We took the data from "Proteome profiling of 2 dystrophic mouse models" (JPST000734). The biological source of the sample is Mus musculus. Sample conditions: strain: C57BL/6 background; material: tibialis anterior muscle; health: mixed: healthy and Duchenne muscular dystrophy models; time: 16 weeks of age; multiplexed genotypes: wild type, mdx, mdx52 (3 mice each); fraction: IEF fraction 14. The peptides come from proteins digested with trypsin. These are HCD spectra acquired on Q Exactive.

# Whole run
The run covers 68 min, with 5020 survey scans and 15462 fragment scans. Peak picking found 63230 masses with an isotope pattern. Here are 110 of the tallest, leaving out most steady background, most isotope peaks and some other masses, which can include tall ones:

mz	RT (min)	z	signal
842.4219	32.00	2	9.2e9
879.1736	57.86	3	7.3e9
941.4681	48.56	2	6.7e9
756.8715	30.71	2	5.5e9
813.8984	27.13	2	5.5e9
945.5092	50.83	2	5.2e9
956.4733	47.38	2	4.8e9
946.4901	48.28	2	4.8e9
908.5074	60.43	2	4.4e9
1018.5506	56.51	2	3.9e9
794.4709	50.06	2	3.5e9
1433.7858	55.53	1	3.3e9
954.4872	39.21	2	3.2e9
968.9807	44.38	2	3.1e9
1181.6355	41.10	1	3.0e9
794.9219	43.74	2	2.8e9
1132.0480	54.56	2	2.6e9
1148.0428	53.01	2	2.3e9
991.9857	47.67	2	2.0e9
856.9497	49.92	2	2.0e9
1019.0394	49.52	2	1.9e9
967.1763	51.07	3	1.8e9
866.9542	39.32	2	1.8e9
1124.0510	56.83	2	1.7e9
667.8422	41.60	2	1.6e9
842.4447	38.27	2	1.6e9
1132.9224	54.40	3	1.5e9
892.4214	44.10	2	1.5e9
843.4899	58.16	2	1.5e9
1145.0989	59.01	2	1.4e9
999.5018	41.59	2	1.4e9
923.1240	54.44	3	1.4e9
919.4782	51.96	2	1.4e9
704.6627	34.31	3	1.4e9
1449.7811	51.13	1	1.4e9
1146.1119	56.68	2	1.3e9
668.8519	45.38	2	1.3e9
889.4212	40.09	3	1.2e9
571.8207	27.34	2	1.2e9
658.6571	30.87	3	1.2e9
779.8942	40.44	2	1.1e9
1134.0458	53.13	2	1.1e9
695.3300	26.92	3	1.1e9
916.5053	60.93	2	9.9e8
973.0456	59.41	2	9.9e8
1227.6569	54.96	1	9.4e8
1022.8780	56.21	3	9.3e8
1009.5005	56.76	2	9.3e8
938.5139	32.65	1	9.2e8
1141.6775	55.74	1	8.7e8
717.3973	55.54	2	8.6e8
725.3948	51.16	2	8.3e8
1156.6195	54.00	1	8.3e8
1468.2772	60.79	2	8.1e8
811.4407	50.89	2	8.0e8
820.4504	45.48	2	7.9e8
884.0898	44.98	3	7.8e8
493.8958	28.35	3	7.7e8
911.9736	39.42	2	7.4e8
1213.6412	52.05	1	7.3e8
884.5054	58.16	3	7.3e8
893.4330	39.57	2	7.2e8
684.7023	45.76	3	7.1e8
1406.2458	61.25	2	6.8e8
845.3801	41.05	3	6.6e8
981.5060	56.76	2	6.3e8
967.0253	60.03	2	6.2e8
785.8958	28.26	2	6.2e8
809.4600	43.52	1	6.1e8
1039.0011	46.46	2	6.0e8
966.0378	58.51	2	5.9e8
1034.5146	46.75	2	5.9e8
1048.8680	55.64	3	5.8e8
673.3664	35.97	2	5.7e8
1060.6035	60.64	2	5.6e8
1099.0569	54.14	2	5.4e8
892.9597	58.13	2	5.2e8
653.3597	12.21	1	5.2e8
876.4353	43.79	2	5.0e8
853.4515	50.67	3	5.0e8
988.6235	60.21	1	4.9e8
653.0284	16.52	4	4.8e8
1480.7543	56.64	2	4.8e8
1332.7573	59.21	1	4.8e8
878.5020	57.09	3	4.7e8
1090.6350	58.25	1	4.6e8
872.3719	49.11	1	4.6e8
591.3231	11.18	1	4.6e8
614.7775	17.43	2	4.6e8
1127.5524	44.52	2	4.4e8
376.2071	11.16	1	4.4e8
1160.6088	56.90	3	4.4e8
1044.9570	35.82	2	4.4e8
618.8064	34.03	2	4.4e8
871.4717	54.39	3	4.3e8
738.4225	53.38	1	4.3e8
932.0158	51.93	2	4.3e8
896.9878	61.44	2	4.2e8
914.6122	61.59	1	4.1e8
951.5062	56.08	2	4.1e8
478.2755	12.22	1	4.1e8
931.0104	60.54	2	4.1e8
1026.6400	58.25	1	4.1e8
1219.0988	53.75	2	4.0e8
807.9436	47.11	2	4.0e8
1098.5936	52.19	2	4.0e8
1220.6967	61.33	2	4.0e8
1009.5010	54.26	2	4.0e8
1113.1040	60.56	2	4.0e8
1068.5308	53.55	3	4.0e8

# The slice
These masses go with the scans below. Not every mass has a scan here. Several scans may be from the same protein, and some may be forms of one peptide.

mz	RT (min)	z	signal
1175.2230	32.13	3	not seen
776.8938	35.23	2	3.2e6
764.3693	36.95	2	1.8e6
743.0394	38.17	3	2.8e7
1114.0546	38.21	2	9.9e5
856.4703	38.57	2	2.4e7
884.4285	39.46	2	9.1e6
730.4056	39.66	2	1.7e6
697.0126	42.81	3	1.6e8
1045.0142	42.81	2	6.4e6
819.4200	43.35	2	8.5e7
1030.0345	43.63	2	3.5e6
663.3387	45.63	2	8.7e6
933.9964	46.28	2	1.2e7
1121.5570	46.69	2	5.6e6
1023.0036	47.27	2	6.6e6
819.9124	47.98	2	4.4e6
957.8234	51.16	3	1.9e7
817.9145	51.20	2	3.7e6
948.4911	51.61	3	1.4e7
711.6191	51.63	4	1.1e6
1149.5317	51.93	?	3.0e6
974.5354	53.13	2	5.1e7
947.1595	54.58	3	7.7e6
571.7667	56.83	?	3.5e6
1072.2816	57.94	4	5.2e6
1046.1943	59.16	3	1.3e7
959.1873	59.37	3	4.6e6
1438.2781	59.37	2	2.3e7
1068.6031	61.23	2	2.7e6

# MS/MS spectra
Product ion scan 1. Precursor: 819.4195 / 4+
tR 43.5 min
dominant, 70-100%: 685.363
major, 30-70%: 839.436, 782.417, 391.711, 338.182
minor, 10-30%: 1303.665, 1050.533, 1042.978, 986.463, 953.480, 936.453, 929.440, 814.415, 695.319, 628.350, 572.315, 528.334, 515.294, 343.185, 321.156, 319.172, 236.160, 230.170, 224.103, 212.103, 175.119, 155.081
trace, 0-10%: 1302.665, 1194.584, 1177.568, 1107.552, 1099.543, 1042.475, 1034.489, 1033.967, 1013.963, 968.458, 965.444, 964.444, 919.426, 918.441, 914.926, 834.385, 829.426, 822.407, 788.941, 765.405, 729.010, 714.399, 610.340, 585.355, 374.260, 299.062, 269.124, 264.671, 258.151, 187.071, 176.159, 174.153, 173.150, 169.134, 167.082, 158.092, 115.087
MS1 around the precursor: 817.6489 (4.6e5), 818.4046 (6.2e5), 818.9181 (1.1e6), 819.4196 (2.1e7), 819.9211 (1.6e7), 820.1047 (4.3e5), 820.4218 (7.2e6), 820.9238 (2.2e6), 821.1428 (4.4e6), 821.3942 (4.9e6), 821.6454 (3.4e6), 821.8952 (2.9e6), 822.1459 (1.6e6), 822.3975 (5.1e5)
Labelled peaks: no assignments
Candidate: no peptide assigned

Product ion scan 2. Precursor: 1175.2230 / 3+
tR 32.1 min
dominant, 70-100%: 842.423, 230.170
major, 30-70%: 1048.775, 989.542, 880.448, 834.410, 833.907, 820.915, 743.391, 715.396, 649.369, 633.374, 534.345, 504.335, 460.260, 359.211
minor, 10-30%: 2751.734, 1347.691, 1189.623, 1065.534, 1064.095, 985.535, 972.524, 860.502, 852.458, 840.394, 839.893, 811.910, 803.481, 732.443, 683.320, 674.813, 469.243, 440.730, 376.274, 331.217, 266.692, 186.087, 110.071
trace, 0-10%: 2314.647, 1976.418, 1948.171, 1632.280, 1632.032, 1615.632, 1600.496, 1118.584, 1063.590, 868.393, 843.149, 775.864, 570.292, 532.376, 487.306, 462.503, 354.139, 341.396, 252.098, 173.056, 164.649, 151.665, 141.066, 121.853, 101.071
Labelled peaks: 504.335 y2 +K(tmt)Q | 633.374 y3 +E | 732.443 y4 +V | 803.481 y5 +A | 860.502 y6 +G | 989.542 y7 +Q(deam) | 1118.584 y8 +E | 1189.623 y9 +A | 1347.691 y11 +SA | 359.211 b1 +(tmt)-E | 460.260 b2 +T | 743.391 b4 +PW | 880.448 b5 +H | 440.730 b5 2+ | 469.243 b6 2+ +G | 1065.534 b7 +Q | 683.320 b10 2+ +GQD | 775.864 b12 2+ +QG | 839.893 b13 2+ +Q | 868.393 b14 2+ +G | 487.306 y2-NH3 | 972.524 y7-NH3 | 674.813 b10-NH3 2+ | 331.217 a1 | 715.396 a4 | 852.458 a5 | 186.087 int(GQ) | 101.071 Imm-Q | 110.071 Imm-H | 230.170 cleaved tag | 840.394 b13 2+ iso1
Candidate: (tmt)-ETPWHGQGQDQGQGPSQESAAEQ(deam)GAVEK(tmt)Q
Certainty: highly likely
Not ruled out: n/a

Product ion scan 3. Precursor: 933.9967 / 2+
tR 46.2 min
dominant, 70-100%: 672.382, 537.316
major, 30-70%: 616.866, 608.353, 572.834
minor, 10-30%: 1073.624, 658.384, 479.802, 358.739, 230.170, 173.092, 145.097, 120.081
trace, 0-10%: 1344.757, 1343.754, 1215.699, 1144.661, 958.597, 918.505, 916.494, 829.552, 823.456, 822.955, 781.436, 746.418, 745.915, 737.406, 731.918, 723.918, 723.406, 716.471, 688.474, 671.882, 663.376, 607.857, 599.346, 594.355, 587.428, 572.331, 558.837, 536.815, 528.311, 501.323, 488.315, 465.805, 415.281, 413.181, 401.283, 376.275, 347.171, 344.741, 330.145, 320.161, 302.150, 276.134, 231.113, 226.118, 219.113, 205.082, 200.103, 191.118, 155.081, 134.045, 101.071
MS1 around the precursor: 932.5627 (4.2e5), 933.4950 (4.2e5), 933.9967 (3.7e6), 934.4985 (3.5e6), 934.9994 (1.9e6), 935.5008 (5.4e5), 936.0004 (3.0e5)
Labelled peaks: 134.045 y1 +D | 205.082 y2 +A | 587.428 b1 +(tmt)-K(tmt) | 716.471 b2 +E | 829.552 b3 +I | 958.597 b4 +E | 1073.624 b5 +D | 1144.661 b6 +A | 572.834 b6 2+ | 1215.699 b7 +A | 608.353 b7 2+ | 1343.754 b8 +Q | 672.382 b8 2+ | 745.915 b9 2+ +F | 781.436 b10 2+ +A | 599.346 b7-H2O 2+ | 663.376 b8-H2O 2+ | 737.406 b9-NH3 2+ | 822.955 b11-H2O 2+ | 688.474 a2 | 145.097 int(AT-CO) | 155.081 int(AT-H2O) | 173.092 int(AT) | 191.118 int(FA-CO) | 200.103 int(AQ) | 219.113 int(FA) | 276.134 int(QF) | 302.150 int(FAT-H2O) | 320.161 int(FAT) | 347.171 int(AQF) | 101.071 Imm-Q | 120.081 Imm-F | 230.170 cleaved tag | 746.418 b9 2+ iso1 | 823.456 b11-H2O 2+ iso1 | 1344.757 b8 iso1
Candidate: (tmt)-K(tmt)EIEDAAQFATAD
Certainty: almost certain
Not ruled out: n/a

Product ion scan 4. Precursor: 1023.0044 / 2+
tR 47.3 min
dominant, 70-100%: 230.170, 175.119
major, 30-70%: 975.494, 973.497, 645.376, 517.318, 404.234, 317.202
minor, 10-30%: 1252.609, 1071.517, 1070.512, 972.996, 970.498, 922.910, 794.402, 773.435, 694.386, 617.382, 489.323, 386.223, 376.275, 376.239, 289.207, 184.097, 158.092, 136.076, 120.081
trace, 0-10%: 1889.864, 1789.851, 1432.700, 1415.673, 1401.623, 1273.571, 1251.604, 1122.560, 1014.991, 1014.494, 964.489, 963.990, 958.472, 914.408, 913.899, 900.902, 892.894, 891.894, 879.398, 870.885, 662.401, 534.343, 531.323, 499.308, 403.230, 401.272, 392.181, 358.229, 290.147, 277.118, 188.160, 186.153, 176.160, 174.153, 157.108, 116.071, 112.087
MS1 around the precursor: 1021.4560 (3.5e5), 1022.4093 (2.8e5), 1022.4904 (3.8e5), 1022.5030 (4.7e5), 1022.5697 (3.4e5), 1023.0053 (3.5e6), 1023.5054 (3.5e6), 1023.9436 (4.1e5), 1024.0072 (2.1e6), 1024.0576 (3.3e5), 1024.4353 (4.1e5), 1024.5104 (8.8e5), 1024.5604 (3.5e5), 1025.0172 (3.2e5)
Labelled peaks: 175.119 y1 +R | 290.147 y2 +D | 403.230 y3 +L | 794.402 y5 +YK(succ) | 1070.512 y7 +FE | 317.202 b1 +(tmt)-S | 404.234 b2 +S | 517.318 b3 +L | 645.376 b4 +Q | 773.435 b5 +Q | 975.494 b7 +SD | 1122.560 b8 +F | 1251.604 b9 +E | 157.108 y1-H2O | 158.092 y1-NH3 | 386.223 b2-H2O | 499.308 b3-H2O | 958.472 b7-NH3 | 289.207 a1 | 376.239 a2 | 489.323 a3 | 617.382 a4 | 1014.494 prec-NH3 2+ | 277.118 int(FE) | 392.181 int(YK(succ)) | 112.087 Imm-R-NH3 | 120.081 Imm-F | 136.076 Imm-Y | 230.170 cleaved tag | 1014.991 prec-NH3 2+ iso1 | 1071.517 y7 iso1 | 1252.609 b9 iso1
Candidate: (tmt)-SSLQQSDFEYK(succ)LDR
Certainty: more likely than not
Not ruled out: n/a

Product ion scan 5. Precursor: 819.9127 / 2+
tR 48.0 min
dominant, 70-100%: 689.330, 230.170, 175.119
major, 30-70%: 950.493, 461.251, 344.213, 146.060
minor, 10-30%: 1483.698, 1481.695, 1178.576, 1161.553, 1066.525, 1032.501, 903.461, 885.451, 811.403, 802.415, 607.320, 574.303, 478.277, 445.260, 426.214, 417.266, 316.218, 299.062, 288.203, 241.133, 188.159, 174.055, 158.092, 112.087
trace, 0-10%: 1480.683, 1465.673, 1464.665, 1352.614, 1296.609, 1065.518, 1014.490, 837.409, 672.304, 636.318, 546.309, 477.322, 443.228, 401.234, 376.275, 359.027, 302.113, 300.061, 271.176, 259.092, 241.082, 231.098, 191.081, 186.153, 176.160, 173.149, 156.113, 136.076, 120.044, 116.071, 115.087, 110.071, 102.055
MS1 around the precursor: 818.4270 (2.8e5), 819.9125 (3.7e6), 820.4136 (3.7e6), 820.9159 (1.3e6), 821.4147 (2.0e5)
Labelled peaks: 175.119 y1 +R | 288.203 y2 +L | 478.277 y3 +W(kyn) | 607.320 y4 +E | 837.409 y6 +TE | 950.493 y7 +L | 1065.518 y8 +D | 344.213 b1 +(tmt)-N | 445.260 b2 +T | 574.303 b3 +E | 689.330 b4 +D | 802.415 b5 +L | 903.461 b6 +T | 1032.501 b7 +E | 1161.553 b8 +E | 158.092 y1-NH3 | 271.176 y2-NH3 | 461.251 y3-NH3 | 672.304 b4-NH3 | 885.451 b6-H2O | 1014.490 b7-H2O | 316.218 a1 | 417.266 a2 | 546.309 a3 | 811.403 prec-NH3 2+ | 231.098 int(TE) | 241.082 int(EE-H2O) | 259.092 int(EE) | 102.055 Imm-E | 112.087 Imm-R-NH3 | 230.170 cleaved tag
Candidate: (tmt)-NTEDLTEEW(kyn)LR
Certainty: highly likely
Not ruled out: n/a

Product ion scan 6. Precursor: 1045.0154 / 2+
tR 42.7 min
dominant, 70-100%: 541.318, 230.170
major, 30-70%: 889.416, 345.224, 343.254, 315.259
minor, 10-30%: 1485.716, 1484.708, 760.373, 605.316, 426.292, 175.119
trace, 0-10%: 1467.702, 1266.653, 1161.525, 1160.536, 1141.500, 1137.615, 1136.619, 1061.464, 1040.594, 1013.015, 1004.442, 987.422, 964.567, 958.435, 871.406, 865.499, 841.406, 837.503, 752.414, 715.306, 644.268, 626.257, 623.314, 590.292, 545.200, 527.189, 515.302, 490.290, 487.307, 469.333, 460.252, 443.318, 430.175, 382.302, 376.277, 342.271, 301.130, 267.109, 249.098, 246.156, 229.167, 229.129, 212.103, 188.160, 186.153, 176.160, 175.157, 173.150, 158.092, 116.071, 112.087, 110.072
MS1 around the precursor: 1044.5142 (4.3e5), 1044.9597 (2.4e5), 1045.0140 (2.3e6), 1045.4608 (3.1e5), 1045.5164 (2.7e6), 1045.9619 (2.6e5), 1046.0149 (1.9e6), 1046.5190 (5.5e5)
Labelled peaks: 175.119 y1 +R | 246.156 y2 +A | 345.224 y3 +V | 460.252 y4 +D | 623.314 y5 +Y | 760.373 y6 +H | 889.416 y7 +E | 1004.442 y8 +N(deam) | 1061.464 y9 +G | 1160.536 y10 +V | 1484.708 y13 +PNI | 343.254 b1 +(tmt)-I | 490.290 b2 +M(ox) | 605.316 b3 +D | 158.092 y1-NH3 | 229.129 y2-NH3 | 871.406 y7-H2O | 987.422 y8-NH3 | 426.292 b2-CH4SO | 541.318 b3-CH4SO | 752.414 b5-CH4SO | 865.499 b6-CH4SO | 964.567 b7-CH4SO | 1136.619 b9-CH4SO | 315.259 a1 | 1013.015 prec-CH4SO 2+ | 212.103 int(PN) | 249.098 int(EH-H2O) | 267.109 int(EH) | 301.130 int(HY) | 430.175 int(EHY) | 545.200 int(N(deam)EHY) | 110.072 Imm-H | 112.087 Imm-R-NH3 | 230.170 cleaved tag | 1137.615 b9-CH4SO iso1 | 1485.716 y13 iso1
Candidate: (tmt)-IM(ox)DPNIVGN(deam)EHYDVAR
Certainty: almost certain
Not ruled out: n/a

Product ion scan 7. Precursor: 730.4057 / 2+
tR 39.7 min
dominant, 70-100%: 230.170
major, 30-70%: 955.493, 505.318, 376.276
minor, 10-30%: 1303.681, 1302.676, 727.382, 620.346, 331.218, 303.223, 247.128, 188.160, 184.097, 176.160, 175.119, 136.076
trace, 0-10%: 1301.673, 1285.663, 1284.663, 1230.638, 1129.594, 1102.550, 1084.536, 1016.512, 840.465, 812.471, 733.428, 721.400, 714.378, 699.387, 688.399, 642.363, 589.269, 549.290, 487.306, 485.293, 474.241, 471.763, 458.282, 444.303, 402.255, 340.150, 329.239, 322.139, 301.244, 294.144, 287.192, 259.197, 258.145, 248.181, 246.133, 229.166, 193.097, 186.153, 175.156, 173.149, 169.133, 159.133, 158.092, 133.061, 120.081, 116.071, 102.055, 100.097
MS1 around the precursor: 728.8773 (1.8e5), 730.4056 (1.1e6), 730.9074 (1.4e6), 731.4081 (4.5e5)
Labelled peaks: 376.276 y1 +K(tmt) | 505.318 y2 +E | 620.346 y3 +D | 1016.512 y6 +C(cam)HV | 1129.594 y7 +I | 331.218 b1 +(tmt)-T | 444.303 b2 +I | 840.465 b5 +C(cam)HV | 955.493 b6 +D | 1084.536 b7 +E | 487.306 y2-H2O | 303.223 a1 | 812.471 a5 | 721.400 prec-H2O 2+ | 102.055 Imm-E | 230.170 cleaved tag
Candidate: (tmt)-TIC(cam)HVDEK(tmt)
Certainty: highly likely
Not ruled out: n/a

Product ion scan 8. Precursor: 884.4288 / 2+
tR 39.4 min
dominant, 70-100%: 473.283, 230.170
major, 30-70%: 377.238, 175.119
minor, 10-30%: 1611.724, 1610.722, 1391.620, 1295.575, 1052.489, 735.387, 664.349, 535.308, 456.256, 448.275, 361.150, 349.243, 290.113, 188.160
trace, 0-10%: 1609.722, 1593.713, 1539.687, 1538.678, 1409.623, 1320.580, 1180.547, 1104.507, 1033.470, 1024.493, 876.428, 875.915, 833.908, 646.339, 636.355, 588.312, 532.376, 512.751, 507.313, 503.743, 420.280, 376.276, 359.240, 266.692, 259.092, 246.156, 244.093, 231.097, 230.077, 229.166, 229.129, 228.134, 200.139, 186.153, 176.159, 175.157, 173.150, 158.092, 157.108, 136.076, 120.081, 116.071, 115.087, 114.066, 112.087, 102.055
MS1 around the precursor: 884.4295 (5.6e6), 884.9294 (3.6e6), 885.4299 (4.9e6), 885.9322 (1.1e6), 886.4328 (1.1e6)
Labelled peaks: 175.119 y1 +R | 246.156 y2 +A | 359.240 y3 +I | 473.283 y4 +N | 588.312 y5 +D | 1033.470 y9 | 1104.507 y10 +A | 1320.580 y12 +SE | 1391.620 y13 +A | 377.238 b1 +(tmt)-F | 448.275 b2 +A | 535.308 b3 +S | 664.349 b4 +E | 735.387 b5 +A | 1052.489 b8 +N(-nh3)GY | 1180.547 b9 +Q | 1295.575 b10 +D | 1409.623 b11 +N | 157.108 y1-H2O | 158.092 y1-NH3 | 229.129 y2-NH3 | 456.256 y4-NH3 | 646.339 b4-H2O | 349.243 a1 | 420.280 a2 | 507.313 a3 | 636.355 a4 | 1024.493 a8 | 875.915 prec-NH3 2+ | 200.139 int(NI-CO) | 228.134 int(NI) | 230.077 int(DN) | 244.093 int(QD) | 102.055 Imm-E | 112.087 Imm-R-NH3 | 120.081 Imm-F | 136.076 Imm-Y | 230.170 cleaved tag
Candidate: (tmt)-FASEAN(-nh3)GYQDNIAR
Certainty: more likely than not
Not ruled out: n/a

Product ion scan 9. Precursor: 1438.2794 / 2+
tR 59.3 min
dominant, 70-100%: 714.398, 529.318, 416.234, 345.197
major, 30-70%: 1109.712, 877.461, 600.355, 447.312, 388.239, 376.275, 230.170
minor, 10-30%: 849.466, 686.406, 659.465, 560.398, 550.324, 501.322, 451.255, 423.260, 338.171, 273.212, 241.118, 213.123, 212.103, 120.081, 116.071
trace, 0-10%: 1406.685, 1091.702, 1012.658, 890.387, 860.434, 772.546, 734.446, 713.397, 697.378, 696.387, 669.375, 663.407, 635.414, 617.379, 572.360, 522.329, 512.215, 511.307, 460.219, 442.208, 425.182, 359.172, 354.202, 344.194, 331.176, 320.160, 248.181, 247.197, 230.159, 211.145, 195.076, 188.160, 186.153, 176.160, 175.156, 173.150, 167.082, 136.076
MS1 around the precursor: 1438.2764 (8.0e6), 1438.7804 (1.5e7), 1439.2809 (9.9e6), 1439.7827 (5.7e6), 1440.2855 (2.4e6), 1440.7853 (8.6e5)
Labelled peaks: 376.275 y1 +K(tmt) | 447.312 y2 +A | 560.398 y3 +L | 659.465 y4 +V | 772.546 y5 +I | 1012.658 y7 +PE(me) | 1109.712 y8 +P | 345.197 b1 +(tmt)-D | 416.234 b2 +A | 529.318 b3 +L | 600.355 b4 +A | 714.398 b5 +N | 877.461 b6 +Y | 1091.702 y8-H2O | 511.307 b3-H2O | 696.387 b5-H2O | 697.378 b5-NH3 | 860.434 b6-NH3 | 1406.685 b11-NH3 | 388.239 a2 | 501.322 a3 | 572.360 a4 | 686.406 a5 | 849.466 a6 | 212.103 int(PN) | 213.123 int(PE(me)-CO) | 241.118 int(PE(me)) | 320.160 int(PPE(me)-H2O) | 338.171 int(PPE(me)) | 354.202 int(PE(me)I) | 359.172 int(PNF) | 451.255 int(PPE(me)I) | 460.219 int(PNFT) | 550.324 int(PPE(me)IV) | 663.407 int(PPE(me)IVL) | 120.081 Imm-F | 136.076 Imm-Y | 230.170 cleaved tag
Candidate: (tmt)-DALANYPNFTSVEDPPE(me)IVLAK(tmt)
Certainty: highly likely
Not ruled out: n/a

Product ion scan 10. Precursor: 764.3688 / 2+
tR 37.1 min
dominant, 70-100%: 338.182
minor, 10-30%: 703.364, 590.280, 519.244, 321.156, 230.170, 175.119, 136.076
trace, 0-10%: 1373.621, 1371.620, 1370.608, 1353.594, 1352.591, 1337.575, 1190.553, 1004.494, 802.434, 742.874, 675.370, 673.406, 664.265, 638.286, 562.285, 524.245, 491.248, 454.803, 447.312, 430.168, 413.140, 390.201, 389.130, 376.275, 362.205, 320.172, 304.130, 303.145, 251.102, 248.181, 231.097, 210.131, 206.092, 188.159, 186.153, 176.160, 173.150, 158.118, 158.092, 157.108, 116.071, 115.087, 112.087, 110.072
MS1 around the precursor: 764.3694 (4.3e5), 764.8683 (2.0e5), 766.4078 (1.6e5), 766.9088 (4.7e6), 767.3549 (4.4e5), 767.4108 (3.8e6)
Labelled peaks: 175.119 y1 +R | 338.182 y2 +Y | 524.245 y4 +AD | 390.201 b1 +(tmt)-C(cam) | 519.244 b2 +Q(deam) | 590.280 b3 +A | 703.364 b4 +L | 802.434 b5 +V | 1004.494 b7 +SD | 1190.553 b9 +AD | 157.108 y1-H2O | 158.092 y1-NH3 | 320.172 y2-H2O | 321.156 y2-NH3 | 362.205 a1 | 491.248 a2 | 562.285 a3 | 675.370 a4 | 389.130 int(SDAD) | 112.087 Imm-R-NH3 | 136.076 Imm-Y | 230.170 cleaved tag
Candidate: (tmt)-C(cam)Q(deam)ALVSDADYR
Certainty: almost certain
Not ruled out: n/a

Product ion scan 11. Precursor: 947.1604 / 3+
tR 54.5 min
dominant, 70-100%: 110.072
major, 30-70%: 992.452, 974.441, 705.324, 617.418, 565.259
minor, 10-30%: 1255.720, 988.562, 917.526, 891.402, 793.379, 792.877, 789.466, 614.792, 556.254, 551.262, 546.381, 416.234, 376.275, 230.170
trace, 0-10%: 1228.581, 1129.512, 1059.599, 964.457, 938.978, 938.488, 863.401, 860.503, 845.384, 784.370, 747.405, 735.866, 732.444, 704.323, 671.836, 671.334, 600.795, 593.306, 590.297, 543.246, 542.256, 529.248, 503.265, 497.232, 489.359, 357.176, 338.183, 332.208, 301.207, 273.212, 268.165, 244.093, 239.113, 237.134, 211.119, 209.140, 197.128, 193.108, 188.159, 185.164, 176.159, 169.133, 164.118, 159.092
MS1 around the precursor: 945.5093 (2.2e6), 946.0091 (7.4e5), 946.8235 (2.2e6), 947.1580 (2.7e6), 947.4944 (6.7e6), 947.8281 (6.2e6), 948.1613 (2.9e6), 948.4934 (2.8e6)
Labelled peaks: 376.275 y1 +K(tmt) | 489.359 y2 +L | 546.381 y3 +G | 617.418 y4 +A | 732.444 y5 +D | 789.466 y6 +G | 860.503 y7 +A | 917.526 y8 +G | 988.562 y9 +A | 1059.599 y10 +A | 1255.720 y12 +PV | 301.207 b1 +(tmt)-A | 416.234 b2 +D | 503.265 b3 +S | 590.297 b4 +S | 705.324 b5 +D | 891.402 b6 +W | 992.452 b7 +T | 1129.512 b8 +H | 565.259 b8 2+ | 1228.581 b9 +V | 614.792 b9 2+ | 671.334 b10 2+ +L | 792.877 b12 2+ +QD | 974.441 b7-H2O | 556.254 b8-H2O 2+ | 784.370 b12-NH3 2+ | 273.212 a1 | 964.457 a7 | 169.133 int(PV-CO) | 197.128 int(PV) | 209.140 int(HV-CO) | 211.119 int(TH-CO) | 237.134 int(HV) | 239.113 int(TH) | 244.093 int(QD) | 268.165 int(PVA) | 338.183 int(THV) | 357.176 int(LQD) | 110.072 Imm-H | 159.092 Imm-W | 230.170 cleaved tag | 671.836 b10 2+ iso1 | 793.379 b12 2+ iso1
Candidate: (tmt)-ADSSDWTHVLQDPVAAGAGDAGLK(tmt)
Certainty: almost certain
Not ruled out: n/a

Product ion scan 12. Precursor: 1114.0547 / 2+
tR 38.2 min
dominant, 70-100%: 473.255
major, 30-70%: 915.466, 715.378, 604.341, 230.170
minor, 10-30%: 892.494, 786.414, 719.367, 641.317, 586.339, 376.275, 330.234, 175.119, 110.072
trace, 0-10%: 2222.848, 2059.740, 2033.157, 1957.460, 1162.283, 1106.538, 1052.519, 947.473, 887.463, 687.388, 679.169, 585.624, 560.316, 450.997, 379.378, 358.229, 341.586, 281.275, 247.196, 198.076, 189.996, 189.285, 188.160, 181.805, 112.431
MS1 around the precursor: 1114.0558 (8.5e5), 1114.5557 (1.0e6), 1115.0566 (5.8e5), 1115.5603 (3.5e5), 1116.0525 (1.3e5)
Labelled peaks: 175.119 y1 +R | 604.341 y5 | 719.367 y6 +D | 947.473 y8 +VE | 358.229 b1 +(tmt)-Q | 473.255 b2 +D | 586.339 b3 +L | 715.378 b4 +E | 786.414 b5 +A | 915.466 b6 +E | 1052.519 b7 +H | 330.234 a1 | 687.388 a4 | 887.463 a6 | 110.072 Imm-H | 230.170 cleaved tag
Candidate: (tmt)-QDLEAEHVEVEDTTLNR
Certainty: almost certain
Not ruled out: n/a

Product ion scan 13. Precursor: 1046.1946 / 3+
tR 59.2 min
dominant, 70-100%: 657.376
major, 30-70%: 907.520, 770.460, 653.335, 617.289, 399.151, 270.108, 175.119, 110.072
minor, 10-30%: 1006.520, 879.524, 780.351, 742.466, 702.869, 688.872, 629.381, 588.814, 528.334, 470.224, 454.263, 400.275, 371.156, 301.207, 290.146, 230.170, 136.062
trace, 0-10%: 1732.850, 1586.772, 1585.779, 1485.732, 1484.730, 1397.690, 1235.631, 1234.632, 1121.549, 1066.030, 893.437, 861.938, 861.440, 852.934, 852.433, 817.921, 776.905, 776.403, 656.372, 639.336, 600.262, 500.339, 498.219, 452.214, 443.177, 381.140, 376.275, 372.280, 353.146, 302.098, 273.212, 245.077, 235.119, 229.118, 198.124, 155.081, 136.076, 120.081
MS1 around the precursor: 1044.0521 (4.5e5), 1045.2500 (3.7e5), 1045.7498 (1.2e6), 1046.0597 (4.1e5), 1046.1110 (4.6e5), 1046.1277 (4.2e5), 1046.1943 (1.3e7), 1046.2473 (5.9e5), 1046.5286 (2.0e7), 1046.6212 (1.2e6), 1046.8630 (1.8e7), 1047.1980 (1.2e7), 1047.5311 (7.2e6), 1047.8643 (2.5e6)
Labelled peaks: 175.119 y1 +R | 290.146 y2 +D | 617.289 y5 +PTE | 780.351 y6 +Y | 893.437 y7 +L | 1006.520 y8 +L | 1121.549 y9 +D | 1234.632 y10 +I | 1397.690 y11 +Y | 1484.730 y12 +S | 1585.779 y13 +T | 1732.850 y14 +F | 301.207 b1 +(tmt)-A | 400.275 b2 +V | 528.334 b3 +Q | 657.376 b4 +E | 770.460 b5 +I | 907.520 b6 +H | 454.263 b6 2+ | 588.814 b9 2+ +PGD | 653.335 b10 2+ +E | 702.869 b11 2+ +V | 776.403 b12 2+ +F | 1066.030 b17 2+ | 600.262 y5-NH3 | 817.921 b13-H2O 2+ | 861.440 b14-H2O 2+ | 861.938 b14-NH3 2+ | 273.212 a1 | 372.280 a2 | 500.339 a3 | 629.381 a4 | 742.466 a5 | 879.524 a6 | 155.081 int(PG) | 229.118 int(EV) | 235.119 int(HP) | 245.077 int(DE) | 270.108 int(PGD) | 302.098 int(GDE) | 399.151 int(PGDE) | 443.177 int(PTED) | 498.219 int(PGDEV) | 110.072 Imm-H | 120.081 Imm-F | 136.076 Imm-Y | 230.170 cleaved tag | 776.905 b12 2+ iso1 | 1235.631 y10 iso1 | 1485.732 y12 iso1 | 1586.772 y13 iso1
Candidate: (tmt)-AVQEIHPGDEVFTSYIDLLYPTEDR
Certainty: almost certain
Not ruled out: n/a

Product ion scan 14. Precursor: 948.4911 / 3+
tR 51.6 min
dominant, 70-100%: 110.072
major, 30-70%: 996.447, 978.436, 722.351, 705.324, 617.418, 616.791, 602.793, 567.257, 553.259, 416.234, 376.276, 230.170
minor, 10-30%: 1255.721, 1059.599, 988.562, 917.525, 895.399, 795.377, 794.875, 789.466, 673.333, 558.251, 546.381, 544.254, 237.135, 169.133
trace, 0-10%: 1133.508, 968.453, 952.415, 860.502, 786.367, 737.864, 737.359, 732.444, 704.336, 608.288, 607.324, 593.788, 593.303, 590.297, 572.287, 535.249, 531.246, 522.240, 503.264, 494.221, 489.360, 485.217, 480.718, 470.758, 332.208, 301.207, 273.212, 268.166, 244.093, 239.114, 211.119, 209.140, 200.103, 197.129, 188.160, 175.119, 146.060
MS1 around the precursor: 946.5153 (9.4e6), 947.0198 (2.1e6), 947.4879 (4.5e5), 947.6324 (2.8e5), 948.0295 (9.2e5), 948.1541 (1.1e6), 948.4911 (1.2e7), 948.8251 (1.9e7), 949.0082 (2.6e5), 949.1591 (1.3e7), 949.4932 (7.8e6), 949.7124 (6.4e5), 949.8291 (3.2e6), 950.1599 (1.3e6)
Relative to scan 11, the neutral mass is about 3.99 Da heavier. Recurring here: scan 11's y4, y5, y6, y7, y8, y9, y10 and y12. Moved by the same mass, divided by the ion's charge: scan 11's b6 to 895.399, b7 to 996.447, b8 to 1133.508, b8 2+ to 567.257, b9 2+ to 616.791.
Labelled peaks: 376.276 y1 +K(tmt) | 489.360 y2 +L | 546.381 y3 +G | 617.418 y4 +A | 732.444 y5 +D | 789.466 y6 +G | 860.502 y7 +A | 917.525 y8 +G | 988.562 y9 +A | 1059.599 y10 +A | 1255.721 y12 +PV | 301.207 b1 +(tmt)-A | 416.234 b2 +D | 503.264 b3 +S | 590.297 b4 +S | 705.324 b5 +D | 895.399 b6 +W(kyn) | 996.447 b7 +T | 1133.508 b8 +H | 567.257 b8 2+ | 616.791 b9 2+ +V | 673.333 b10 2+ +L | 737.359 b11 2+ +Q | 794.875 b12 2+ +D | 572.287 b4-H2O | 978.436 b7-H2O | 558.251 b8-H2O 2+ | 786.367 b12-NH3 2+ | 273.212 a1 | 968.453 a7 | 169.133 int(PV-CO) | 197.129 int(PV) | 200.103 int(AAG) | 209.140 int(HV-CO) | 211.119 int(TH-CO) | 237.135 int(HV) | 239.114 int(TH) | 244.093 int(QD) | 268.166 int(PVA) | 110.072 Imm-H | 230.170 cleaved tag | 737.864 b11 2+ iso1 | 795.377 b12 2+ iso1
Candidate: (tmt)-ADSSDW(kyn)THVLQDPVAAGAGDAGLK(tmt)
Certainty: highly likely
Not ruled out: n/a

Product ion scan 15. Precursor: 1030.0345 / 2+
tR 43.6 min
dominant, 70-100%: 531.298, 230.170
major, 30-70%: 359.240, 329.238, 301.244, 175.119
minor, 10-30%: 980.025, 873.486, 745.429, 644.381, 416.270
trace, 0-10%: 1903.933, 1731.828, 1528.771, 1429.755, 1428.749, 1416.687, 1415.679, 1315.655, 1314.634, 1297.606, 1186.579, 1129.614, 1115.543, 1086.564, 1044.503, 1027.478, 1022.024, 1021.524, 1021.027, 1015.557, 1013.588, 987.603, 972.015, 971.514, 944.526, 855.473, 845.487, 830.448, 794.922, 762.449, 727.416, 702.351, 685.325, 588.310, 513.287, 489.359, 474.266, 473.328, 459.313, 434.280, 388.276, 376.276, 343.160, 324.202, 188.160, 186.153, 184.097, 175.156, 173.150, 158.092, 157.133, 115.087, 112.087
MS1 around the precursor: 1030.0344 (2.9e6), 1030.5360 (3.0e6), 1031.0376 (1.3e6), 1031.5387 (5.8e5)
Labelled peaks: 175.119 y1 +R | 359.240 y3 +AL | 474.266 y4 +D | 588.310 y5 +N | 702.351 y6 +N | 1044.503 y8 +NK(succ) | 1115.543 y9 +A | 1186.579 y10 +A | 1314.634 y11 +Q | 1415.679 y12 +T | 1528.771 y13 +L | 329.238 b1 +(tmt)-V | 416.270 b2 +S | 531.298 b3 +D | 644.381 b4 +L | 745.429 b5 +T | 873.486 b6 +Q | 944.526 b7 +A | 1015.557 b8 +A | 1129.614 b9 +N | 158.092 y1-NH3 | 685.325 y6-NH3 | 1027.478 y8-NH3 | 1297.606 y11-NH3 | 513.287 b3-H2O | 727.416 b5-H2O | 855.473 b6-H2O | 301.244 a1 | 388.276 a2 | 845.487 a6 | 1021.027 prec-H2O 2+ | 1021.524 prec-NH3 2+ | 343.160 int(NK(succ)) | 112.087 Imm-R-NH3 | 230.170 cleaved tag | 1022.024 prec-NH3 2+ iso1 | 1416.687 y12 iso1
Candidate: (tmt)-VSDLTQAANK(succ)NNDALR
Certainty: highly likely
Not ruled out: n/a

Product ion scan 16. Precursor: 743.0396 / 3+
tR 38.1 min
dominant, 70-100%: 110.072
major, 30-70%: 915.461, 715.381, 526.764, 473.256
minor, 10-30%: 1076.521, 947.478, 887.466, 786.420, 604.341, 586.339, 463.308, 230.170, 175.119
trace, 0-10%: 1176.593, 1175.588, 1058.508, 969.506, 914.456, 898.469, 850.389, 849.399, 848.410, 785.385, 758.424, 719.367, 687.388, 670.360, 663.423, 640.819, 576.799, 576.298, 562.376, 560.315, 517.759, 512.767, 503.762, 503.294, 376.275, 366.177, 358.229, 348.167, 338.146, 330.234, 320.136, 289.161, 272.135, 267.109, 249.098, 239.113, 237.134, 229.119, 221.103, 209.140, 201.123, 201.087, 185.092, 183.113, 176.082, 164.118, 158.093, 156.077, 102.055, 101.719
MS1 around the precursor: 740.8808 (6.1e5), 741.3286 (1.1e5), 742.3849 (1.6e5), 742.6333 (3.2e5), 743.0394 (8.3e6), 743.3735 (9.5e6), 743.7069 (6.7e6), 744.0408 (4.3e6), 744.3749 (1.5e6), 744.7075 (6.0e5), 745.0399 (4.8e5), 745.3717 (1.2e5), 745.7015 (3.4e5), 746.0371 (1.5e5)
Same neutral mass as scan 12, at another charge and at about the same time. The peaks in common include that scan's b3, b4, b5, b6, y1, y5, y6 and y8.
Labelled peaks: 175.119 y1 +R | 289.161 y2 +N | 503.294 y4 +TL | 604.341 y5 +T | 719.367 y6 +D | 848.410 y7 +E | 947.478 y8 +V | 1076.521 y9 +E | 1175.588 y10 +V | 358.229 b1 +(tmt)-Q | 473.256 b2 +D | 586.339 b3 +L | 715.381 b4 +E | 786.420 b5 +A | 915.461 b6 +E | 526.764 b7 2+ +H | 576.298 b8 2+ +V | 640.819 b9 2+ +E | 158.093 y1-NH3 | 272.135 y2-NH3 | 1058.508 y9-H2O | 517.759 b7-H2O 2+ | 330.234 a1 | 687.388 a4 | 758.424 a5 | 887.466 a6 | 201.087 int(EA) | 201.123 int(DL-CO) | 209.140 int(HV-CO) | 229.119 int(DL) | 237.134 int(HV) | 239.113 int(EH-CO) | 249.098 int(EH-H2O) | 267.109 int(EH) | 320.136 int(AEH-H2O) | 338.146 int(AEH) | 348.167 int(EHV-H2O) | 366.177 int(EHV) | 102.055 Imm-E | 110.072 Imm-H | 230.170 cleaved tag | 576.799 b8 2+ iso1 | 1176.593 y10 iso1
Candidate: (tmt)-QDLEAEHVEVEDTTLNR
Certainty: almost certain
Not ruled out: n/a

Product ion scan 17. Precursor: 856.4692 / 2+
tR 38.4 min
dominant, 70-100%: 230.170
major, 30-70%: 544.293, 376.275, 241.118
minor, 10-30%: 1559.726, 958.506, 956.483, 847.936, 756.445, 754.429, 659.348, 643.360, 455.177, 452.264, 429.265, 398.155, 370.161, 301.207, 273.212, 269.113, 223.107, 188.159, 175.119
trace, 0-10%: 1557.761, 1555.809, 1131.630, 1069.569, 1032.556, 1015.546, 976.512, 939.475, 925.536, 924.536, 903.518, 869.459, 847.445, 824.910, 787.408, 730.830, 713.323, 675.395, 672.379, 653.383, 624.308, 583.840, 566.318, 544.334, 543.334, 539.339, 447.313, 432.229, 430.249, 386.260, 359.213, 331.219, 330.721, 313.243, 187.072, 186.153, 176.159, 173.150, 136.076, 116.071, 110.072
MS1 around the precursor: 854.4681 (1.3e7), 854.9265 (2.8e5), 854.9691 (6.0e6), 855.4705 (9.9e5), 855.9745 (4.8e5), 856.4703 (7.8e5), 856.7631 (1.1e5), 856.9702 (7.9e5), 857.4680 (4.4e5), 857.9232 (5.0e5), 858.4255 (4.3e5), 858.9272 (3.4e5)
Labelled peaks: 376.275 y1 +K(tmt) | 539.339 y2 +Y | 653.383 y3 +N | 754.429 y4 +T | 869.459 y5 +N(deam) | 956.483 y6 +S | 1069.569 y7 +I | 301.207 b1 +(tmt)-A | 429.265 b2 +Q | 544.293 b3 +D | 643.360 b4 +V | 756.445 b5 +I | 958.506 b7 +SN(deam) | 273.212 a1 | 136.076 Imm-Y | 230.170 cleaved tag
Candidate: (tmt)-AQDVISN(deam)TNYK(tmt)
Certainty: almost certain
Not ruled out: n/a

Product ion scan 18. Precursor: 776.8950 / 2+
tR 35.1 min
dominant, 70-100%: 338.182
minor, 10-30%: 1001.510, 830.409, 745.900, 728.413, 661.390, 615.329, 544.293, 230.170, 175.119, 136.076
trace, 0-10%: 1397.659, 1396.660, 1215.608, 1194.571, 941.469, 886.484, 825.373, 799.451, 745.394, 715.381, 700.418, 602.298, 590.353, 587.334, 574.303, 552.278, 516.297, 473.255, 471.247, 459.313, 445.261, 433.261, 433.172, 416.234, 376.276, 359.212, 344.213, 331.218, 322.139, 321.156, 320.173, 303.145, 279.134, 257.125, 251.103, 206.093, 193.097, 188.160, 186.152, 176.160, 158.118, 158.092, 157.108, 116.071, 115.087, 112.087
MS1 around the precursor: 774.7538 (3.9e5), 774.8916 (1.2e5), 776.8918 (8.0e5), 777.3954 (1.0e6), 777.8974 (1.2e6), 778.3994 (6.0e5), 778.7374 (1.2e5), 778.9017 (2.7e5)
Labelled peaks: 175.119 y1 +R | 338.182 y2 +Y | 552.278 y4 +VD | 825.373 y7 +ASN(deam) | 1194.571 y11 | 359.212 b1 +(tmt)-E | 416.234 b2 +G | 544.293 b3 +Q | 615.329 b4 +A | 728.413 b5 +L | 799.451 b6 +A | 886.484 b7 +S | 1001.510 b8 +N(deam) | 1215.608 b10 +VD | 157.108 y1-H2O | 158.092 y1-NH3 | 320.173 y2-H2O | 321.156 y2-NH3 | 331.218 a1 | 516.297 a3 | 587.334 a4 | 700.418 a5 | 257.125 int(GQA) | 112.087 Imm-R-NH3 | 136.076 Imm-Y | 230.170 cleaved tag
Candidate: (tmt)-EGQALASN(deam)VDYR
Certainty: almost certain
Not ruled out: n/a

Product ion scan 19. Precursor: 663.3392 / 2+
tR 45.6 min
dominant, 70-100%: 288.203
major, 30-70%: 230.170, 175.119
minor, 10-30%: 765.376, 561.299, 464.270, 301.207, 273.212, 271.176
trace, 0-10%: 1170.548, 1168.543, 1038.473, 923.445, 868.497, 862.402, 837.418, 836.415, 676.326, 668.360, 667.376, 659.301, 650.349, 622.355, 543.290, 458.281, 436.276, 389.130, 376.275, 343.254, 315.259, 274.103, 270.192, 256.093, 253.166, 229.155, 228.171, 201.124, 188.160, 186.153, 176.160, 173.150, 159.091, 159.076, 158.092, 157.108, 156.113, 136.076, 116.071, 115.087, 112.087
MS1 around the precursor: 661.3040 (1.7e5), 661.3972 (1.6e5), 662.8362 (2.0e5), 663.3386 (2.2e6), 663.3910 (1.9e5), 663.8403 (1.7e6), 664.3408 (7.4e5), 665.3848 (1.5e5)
Labelled peaks: 175.119 y1 +R | 288.203 y2 +L | 561.299 y5 +ASD | 676.326 y6 +N(deam) | 862.402 y7 +W | 301.207 b1 +(tmt)-A | 464.270 b2 +Y | 650.349 b3 +W | 765.376 b4 +N(deam) | 836.415 b5 +A | 923.445 b6 +S | 1038.473 b7 +D | 157.108 y1-H2O | 158.092 y1-NH3 | 270.192 y2-H2O | 271.176 y2-NH3 | 543.290 y5-H2O | 659.301 y6-NH3 | 273.212 a1 | 436.276 a2 | 622.355 a3 | 159.076 int(AS) | 256.093 int(N(deam)AS-H2O) | 274.103 int(N(deam)AS) | 389.130 int(N(deam)ASD) | 112.087 Imm-R-NH3 | 136.076 Imm-Y | 159.091 Imm-W | 230.170 cleaved tag
Candidate: (tmt)-AYWN(deam)ASDLR
Certainty: almost certain
Not ruled out: n/a

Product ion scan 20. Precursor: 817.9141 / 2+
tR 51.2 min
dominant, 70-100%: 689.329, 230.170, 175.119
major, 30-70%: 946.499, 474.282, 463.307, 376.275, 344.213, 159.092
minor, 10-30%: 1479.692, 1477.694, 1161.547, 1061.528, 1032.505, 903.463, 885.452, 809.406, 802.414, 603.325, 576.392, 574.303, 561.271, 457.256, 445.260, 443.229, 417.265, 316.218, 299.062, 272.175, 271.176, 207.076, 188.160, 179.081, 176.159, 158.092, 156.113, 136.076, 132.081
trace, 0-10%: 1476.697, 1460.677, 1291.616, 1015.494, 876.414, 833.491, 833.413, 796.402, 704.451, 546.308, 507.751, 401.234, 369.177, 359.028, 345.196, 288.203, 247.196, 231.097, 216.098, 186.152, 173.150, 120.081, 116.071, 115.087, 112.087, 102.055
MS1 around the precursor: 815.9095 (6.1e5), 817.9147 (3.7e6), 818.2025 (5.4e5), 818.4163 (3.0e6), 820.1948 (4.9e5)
Compared with scan 5, this peptide measures about 4.00 Da lighter. Shared peaks include that scan's b3, b4, b5, b6, b7, b8, y1 and y2. Moved by the same mass: scan 5's y3 to 474.282, y4 to 603.325, y6 to 833.413, y7 to 946.499, y8 to 1061.528.
Labelled peaks: 175.119 y1 +R | 288.203 y2 +L | 474.282 y3 +W | 603.325 y4 +E | 833.413 y6 +TE | 946.499 y7 +L | 1061.528 y8 +D | 1291.616 y10 +TE | 344.213 b1 +(tmt)-N | 445.260 b2 +T | 574.303 b3 +E | 689.329 b4 +D | 802.414 b5 +L | 903.463 b6 +T | 1032.505 b7 +E | 1161.547 b8 +E | 158.092 y1-NH3 | 271.176 y2-NH3 | 457.256 y3-NH3 | 885.452 b6-H2O | 316.218 a1 | 417.265 a2 | 546.308 a3 | 809.406 prec-NH3 2+ | 231.097 int(TE) | 102.055 Imm-E | 112.087 Imm-R-NH3 | 159.092 Imm-W | 230.170 cleaved tag
Candidate: (tmt)-NTEDLTEEWLR
Certainty: almost certain
Not ruled out: n/a

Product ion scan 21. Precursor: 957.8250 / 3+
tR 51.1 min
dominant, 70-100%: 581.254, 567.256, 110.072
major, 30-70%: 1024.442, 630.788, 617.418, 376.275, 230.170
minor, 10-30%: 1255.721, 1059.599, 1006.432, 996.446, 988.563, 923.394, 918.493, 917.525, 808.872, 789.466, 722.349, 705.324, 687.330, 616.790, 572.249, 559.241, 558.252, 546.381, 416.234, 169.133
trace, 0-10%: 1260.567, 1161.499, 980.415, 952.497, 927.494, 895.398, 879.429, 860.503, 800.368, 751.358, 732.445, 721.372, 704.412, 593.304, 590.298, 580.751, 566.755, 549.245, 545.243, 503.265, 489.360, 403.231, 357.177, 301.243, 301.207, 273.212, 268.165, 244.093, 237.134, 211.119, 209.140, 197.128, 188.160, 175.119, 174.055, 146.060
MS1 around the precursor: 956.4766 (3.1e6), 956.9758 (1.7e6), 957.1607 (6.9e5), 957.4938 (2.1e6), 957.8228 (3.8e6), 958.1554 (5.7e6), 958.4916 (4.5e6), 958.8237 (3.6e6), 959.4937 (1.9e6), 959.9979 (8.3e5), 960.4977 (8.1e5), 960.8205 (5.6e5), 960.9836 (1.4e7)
Against scan 11, this peptide measures about 31.99 Da heavier. The peaks in common include scan 11's y4, y5, y6, y7, y8, y9, y10 and y12. Shifted by that mass, divided by the ion's charge: scan 11's b6 to 923.394, b7 to 1024.442, b8 to 1161.499, b8 2+ to 581.254, b9 to 1260.567.
Labelled peaks: 376.275 y1 +K(tmt) | 489.360 y2 +L | 546.381 y3 +G | 617.418 y4 +A | 732.445 y5 +D | 789.466 y6 +G | 860.503 y7 +A | 917.525 y8 +G | 988.563 y9 +A | 1059.599 y10 +A | 1255.721 y12 +PV | 301.207 b1 +(tmt)-A | 416.234 b2 +D | 503.265 b3 +S | 590.298 b4 +S | 705.324 b5 +D | 923.394 b6 +W(diox) | 1024.442 b7 +T | 1161.499 b8 +H | 581.254 b8 2+ | 1260.567 b9 +V | 630.788 b9 2+ | 687.330 b10 2+ +L | 751.358 b11 2+ +Q | 808.872 b12 2+ +D | 1006.432 b7-H2O | 572.249 b8-H2O 2+ | 273.212 a1 | 895.398 a6 | 996.446 a7 | 169.133 int(PV-CO) | 197.128 int(PV) | 209.140 int(HV-CO) | 237.134 int(HV) | 244.093 int(QD) | 268.165 int(PVA) | 357.177 int(LQD) | 110.072 Imm-H | 230.170 cleaved tag
Candidate: (tmt)-ADSSDW(diox)THVLQDPVAAGAGDAGLK(tmt)
Certainty: highly likely
Not ruled out: n/a

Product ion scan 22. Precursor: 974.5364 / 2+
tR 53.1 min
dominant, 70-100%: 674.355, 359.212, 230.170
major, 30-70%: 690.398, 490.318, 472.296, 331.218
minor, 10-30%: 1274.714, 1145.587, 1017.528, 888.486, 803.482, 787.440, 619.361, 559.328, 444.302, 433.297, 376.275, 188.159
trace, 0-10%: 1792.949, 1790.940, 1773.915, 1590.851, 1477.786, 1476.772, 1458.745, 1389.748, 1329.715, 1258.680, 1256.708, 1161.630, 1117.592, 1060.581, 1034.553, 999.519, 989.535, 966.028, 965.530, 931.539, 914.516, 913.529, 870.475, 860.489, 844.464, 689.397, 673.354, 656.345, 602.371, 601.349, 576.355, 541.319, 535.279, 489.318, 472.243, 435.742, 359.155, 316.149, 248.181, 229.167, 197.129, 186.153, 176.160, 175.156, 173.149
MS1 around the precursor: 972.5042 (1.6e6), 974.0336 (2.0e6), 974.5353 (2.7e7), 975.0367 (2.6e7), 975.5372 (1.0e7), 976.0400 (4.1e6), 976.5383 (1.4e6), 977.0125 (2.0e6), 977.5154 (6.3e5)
Labelled peaks: 376.275 y1 +K(tmt) | 1017.528 y6 | 1258.680 y8 +QL | 1476.772 y10 +AF | 359.212 b1 +(tmt)-E | 472.296 b2 +I | 690.398 b4 +AF | 931.539 b6 +QL | 619.361 y3-NH3 | 999.519 y6-H2O | 1458.745 y10-H2O | 913.529 b6-H2O | 914.516 b6-NH3 | 331.218 a1 | 444.302 a2 | 965.530 prec-H2O 2+ | 966.028 prec-NH3 2+ | 230.170 cleaved tag | 1477.786 y10 iso1
Candidate: (tmt)-EIAFQLHEDLM(ox)K(tmt)
Certainty: less likely
Not ruled out: (tmt)-EIAFLQHEDLM(ox)K(tmt), less likely; (tmt)-EIFAQLHEDLM(ox)K(tmt), less likely; (tmt)-EIAFQLEHDLM(ox)K(tmt), less likely
The peaks leave doubt about the order of one residue pair.

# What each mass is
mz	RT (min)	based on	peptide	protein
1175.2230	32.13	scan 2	(tmt)-ETPWHGQGQDQGQGPSQESAAEQ(deam)GAVEK(tmt)Q	Sypl2
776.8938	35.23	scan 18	(tmt)-EGQALASN(deam)VDYR	Neb
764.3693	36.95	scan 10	(tmt)-C(cam)Q(deam)ALVSDADYR	Neb
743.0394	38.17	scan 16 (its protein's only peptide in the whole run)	(tmt)-QDLEAEHVEVEDTTLNR	Bola2 (rests on one peptide)
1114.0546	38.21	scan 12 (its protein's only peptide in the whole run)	(tmt)-QDLEAEHVEVEDTTLNR	Bola2 (rests on one peptide)
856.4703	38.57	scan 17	(tmt)-AQDVISN(deam)TNYK(tmt)	Neb
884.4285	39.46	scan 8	(tmt)-FASEAN(-nh3)GYQDNIAR (uncertain)	Des, if the peptide is right
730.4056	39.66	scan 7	(tmt)-TIC(cam)HVDEK(tmt)	Neb
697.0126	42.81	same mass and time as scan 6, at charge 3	(tmt)-IM(ox)DPNIVGN(deam)EHYDVAR	Atp5f1b
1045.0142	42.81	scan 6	(tmt)-IM(ox)DPNIVGN(deam)EHYDVAR	Atp5f1b
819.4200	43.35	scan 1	unassigned	-
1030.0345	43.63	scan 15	(tmt)-VSDLTQAANK(succ)NNDALR	Des
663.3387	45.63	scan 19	(tmt)-AYWN(deam)ASDLR	Neb
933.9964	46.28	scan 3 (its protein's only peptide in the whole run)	(tmt)-K(tmt)EIEDAAQFATAD	Pdha1 (rests on one peptide)
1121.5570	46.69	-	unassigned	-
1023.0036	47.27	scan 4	(tmt)-SSLQQSDFEYK(succ)LDR (uncertain)	Neb, if the peptide is right
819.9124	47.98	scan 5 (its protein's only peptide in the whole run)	(tmt)-NTEDLTEEW(kyn)LR	Gmfb (rests on one peptide)
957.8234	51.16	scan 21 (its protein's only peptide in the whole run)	(tmt)-ADSSDW(diox)THVLQDPVAAGAGDAGLK(tmt)	Jsrp1 (rests on one peptide)
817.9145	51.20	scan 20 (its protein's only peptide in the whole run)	(tmt)-NTEDLTEEWLR	Gmfb (rests on one peptide)
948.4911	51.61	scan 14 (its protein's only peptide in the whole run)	(tmt)-ADSSDW(kyn)THVLQDPVAAGAGDAGLK(tmt)	Jsrp1 (rests on one peptide)
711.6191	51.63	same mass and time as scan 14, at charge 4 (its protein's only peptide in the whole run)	(tmt)-ADSSDW(kyn)THVLQDPVAAGAGDAGLK(tmt)	Jsrp1 (rests on one peptide)
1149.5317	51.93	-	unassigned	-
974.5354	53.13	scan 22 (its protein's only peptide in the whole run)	(tmt)-EIAFQLHEDLM(ox)K(tmt) (only a guess)	Srgap1, if the peptide is right (rests on one peptide)
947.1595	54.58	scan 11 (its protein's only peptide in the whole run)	(tmt)-ADSSDWTHVLQDPVAAGAGDAGLK(tmt)	Jsrp1 (rests on one peptide)
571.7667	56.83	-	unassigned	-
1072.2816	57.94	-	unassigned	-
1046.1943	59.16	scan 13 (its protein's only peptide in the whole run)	(tmt)-AVQEIHPGDEVFTSYIDLLYPTEDR	Smyd2 (rests on one peptide)
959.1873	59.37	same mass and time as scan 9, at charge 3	(tmt)-DALANYPNFTSVEDPPE(me)IVLAK(tmt)	Neb
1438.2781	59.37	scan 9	(tmt)-DALANYPNFTSVEDPPE(me)IVLAK(tmt)	Neb
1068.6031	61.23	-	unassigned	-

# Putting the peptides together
- Scans 7, 9, 10, 17, 18 and 19: 6 peptides of Nebulin (Neb, A0A571BF58). These scans cover residues 141-148, 1147-1157, 2367-2377, 4553-4564, 5116-5137 and 5981-5989 of its 7523 residues. Scan 4 may belong here too.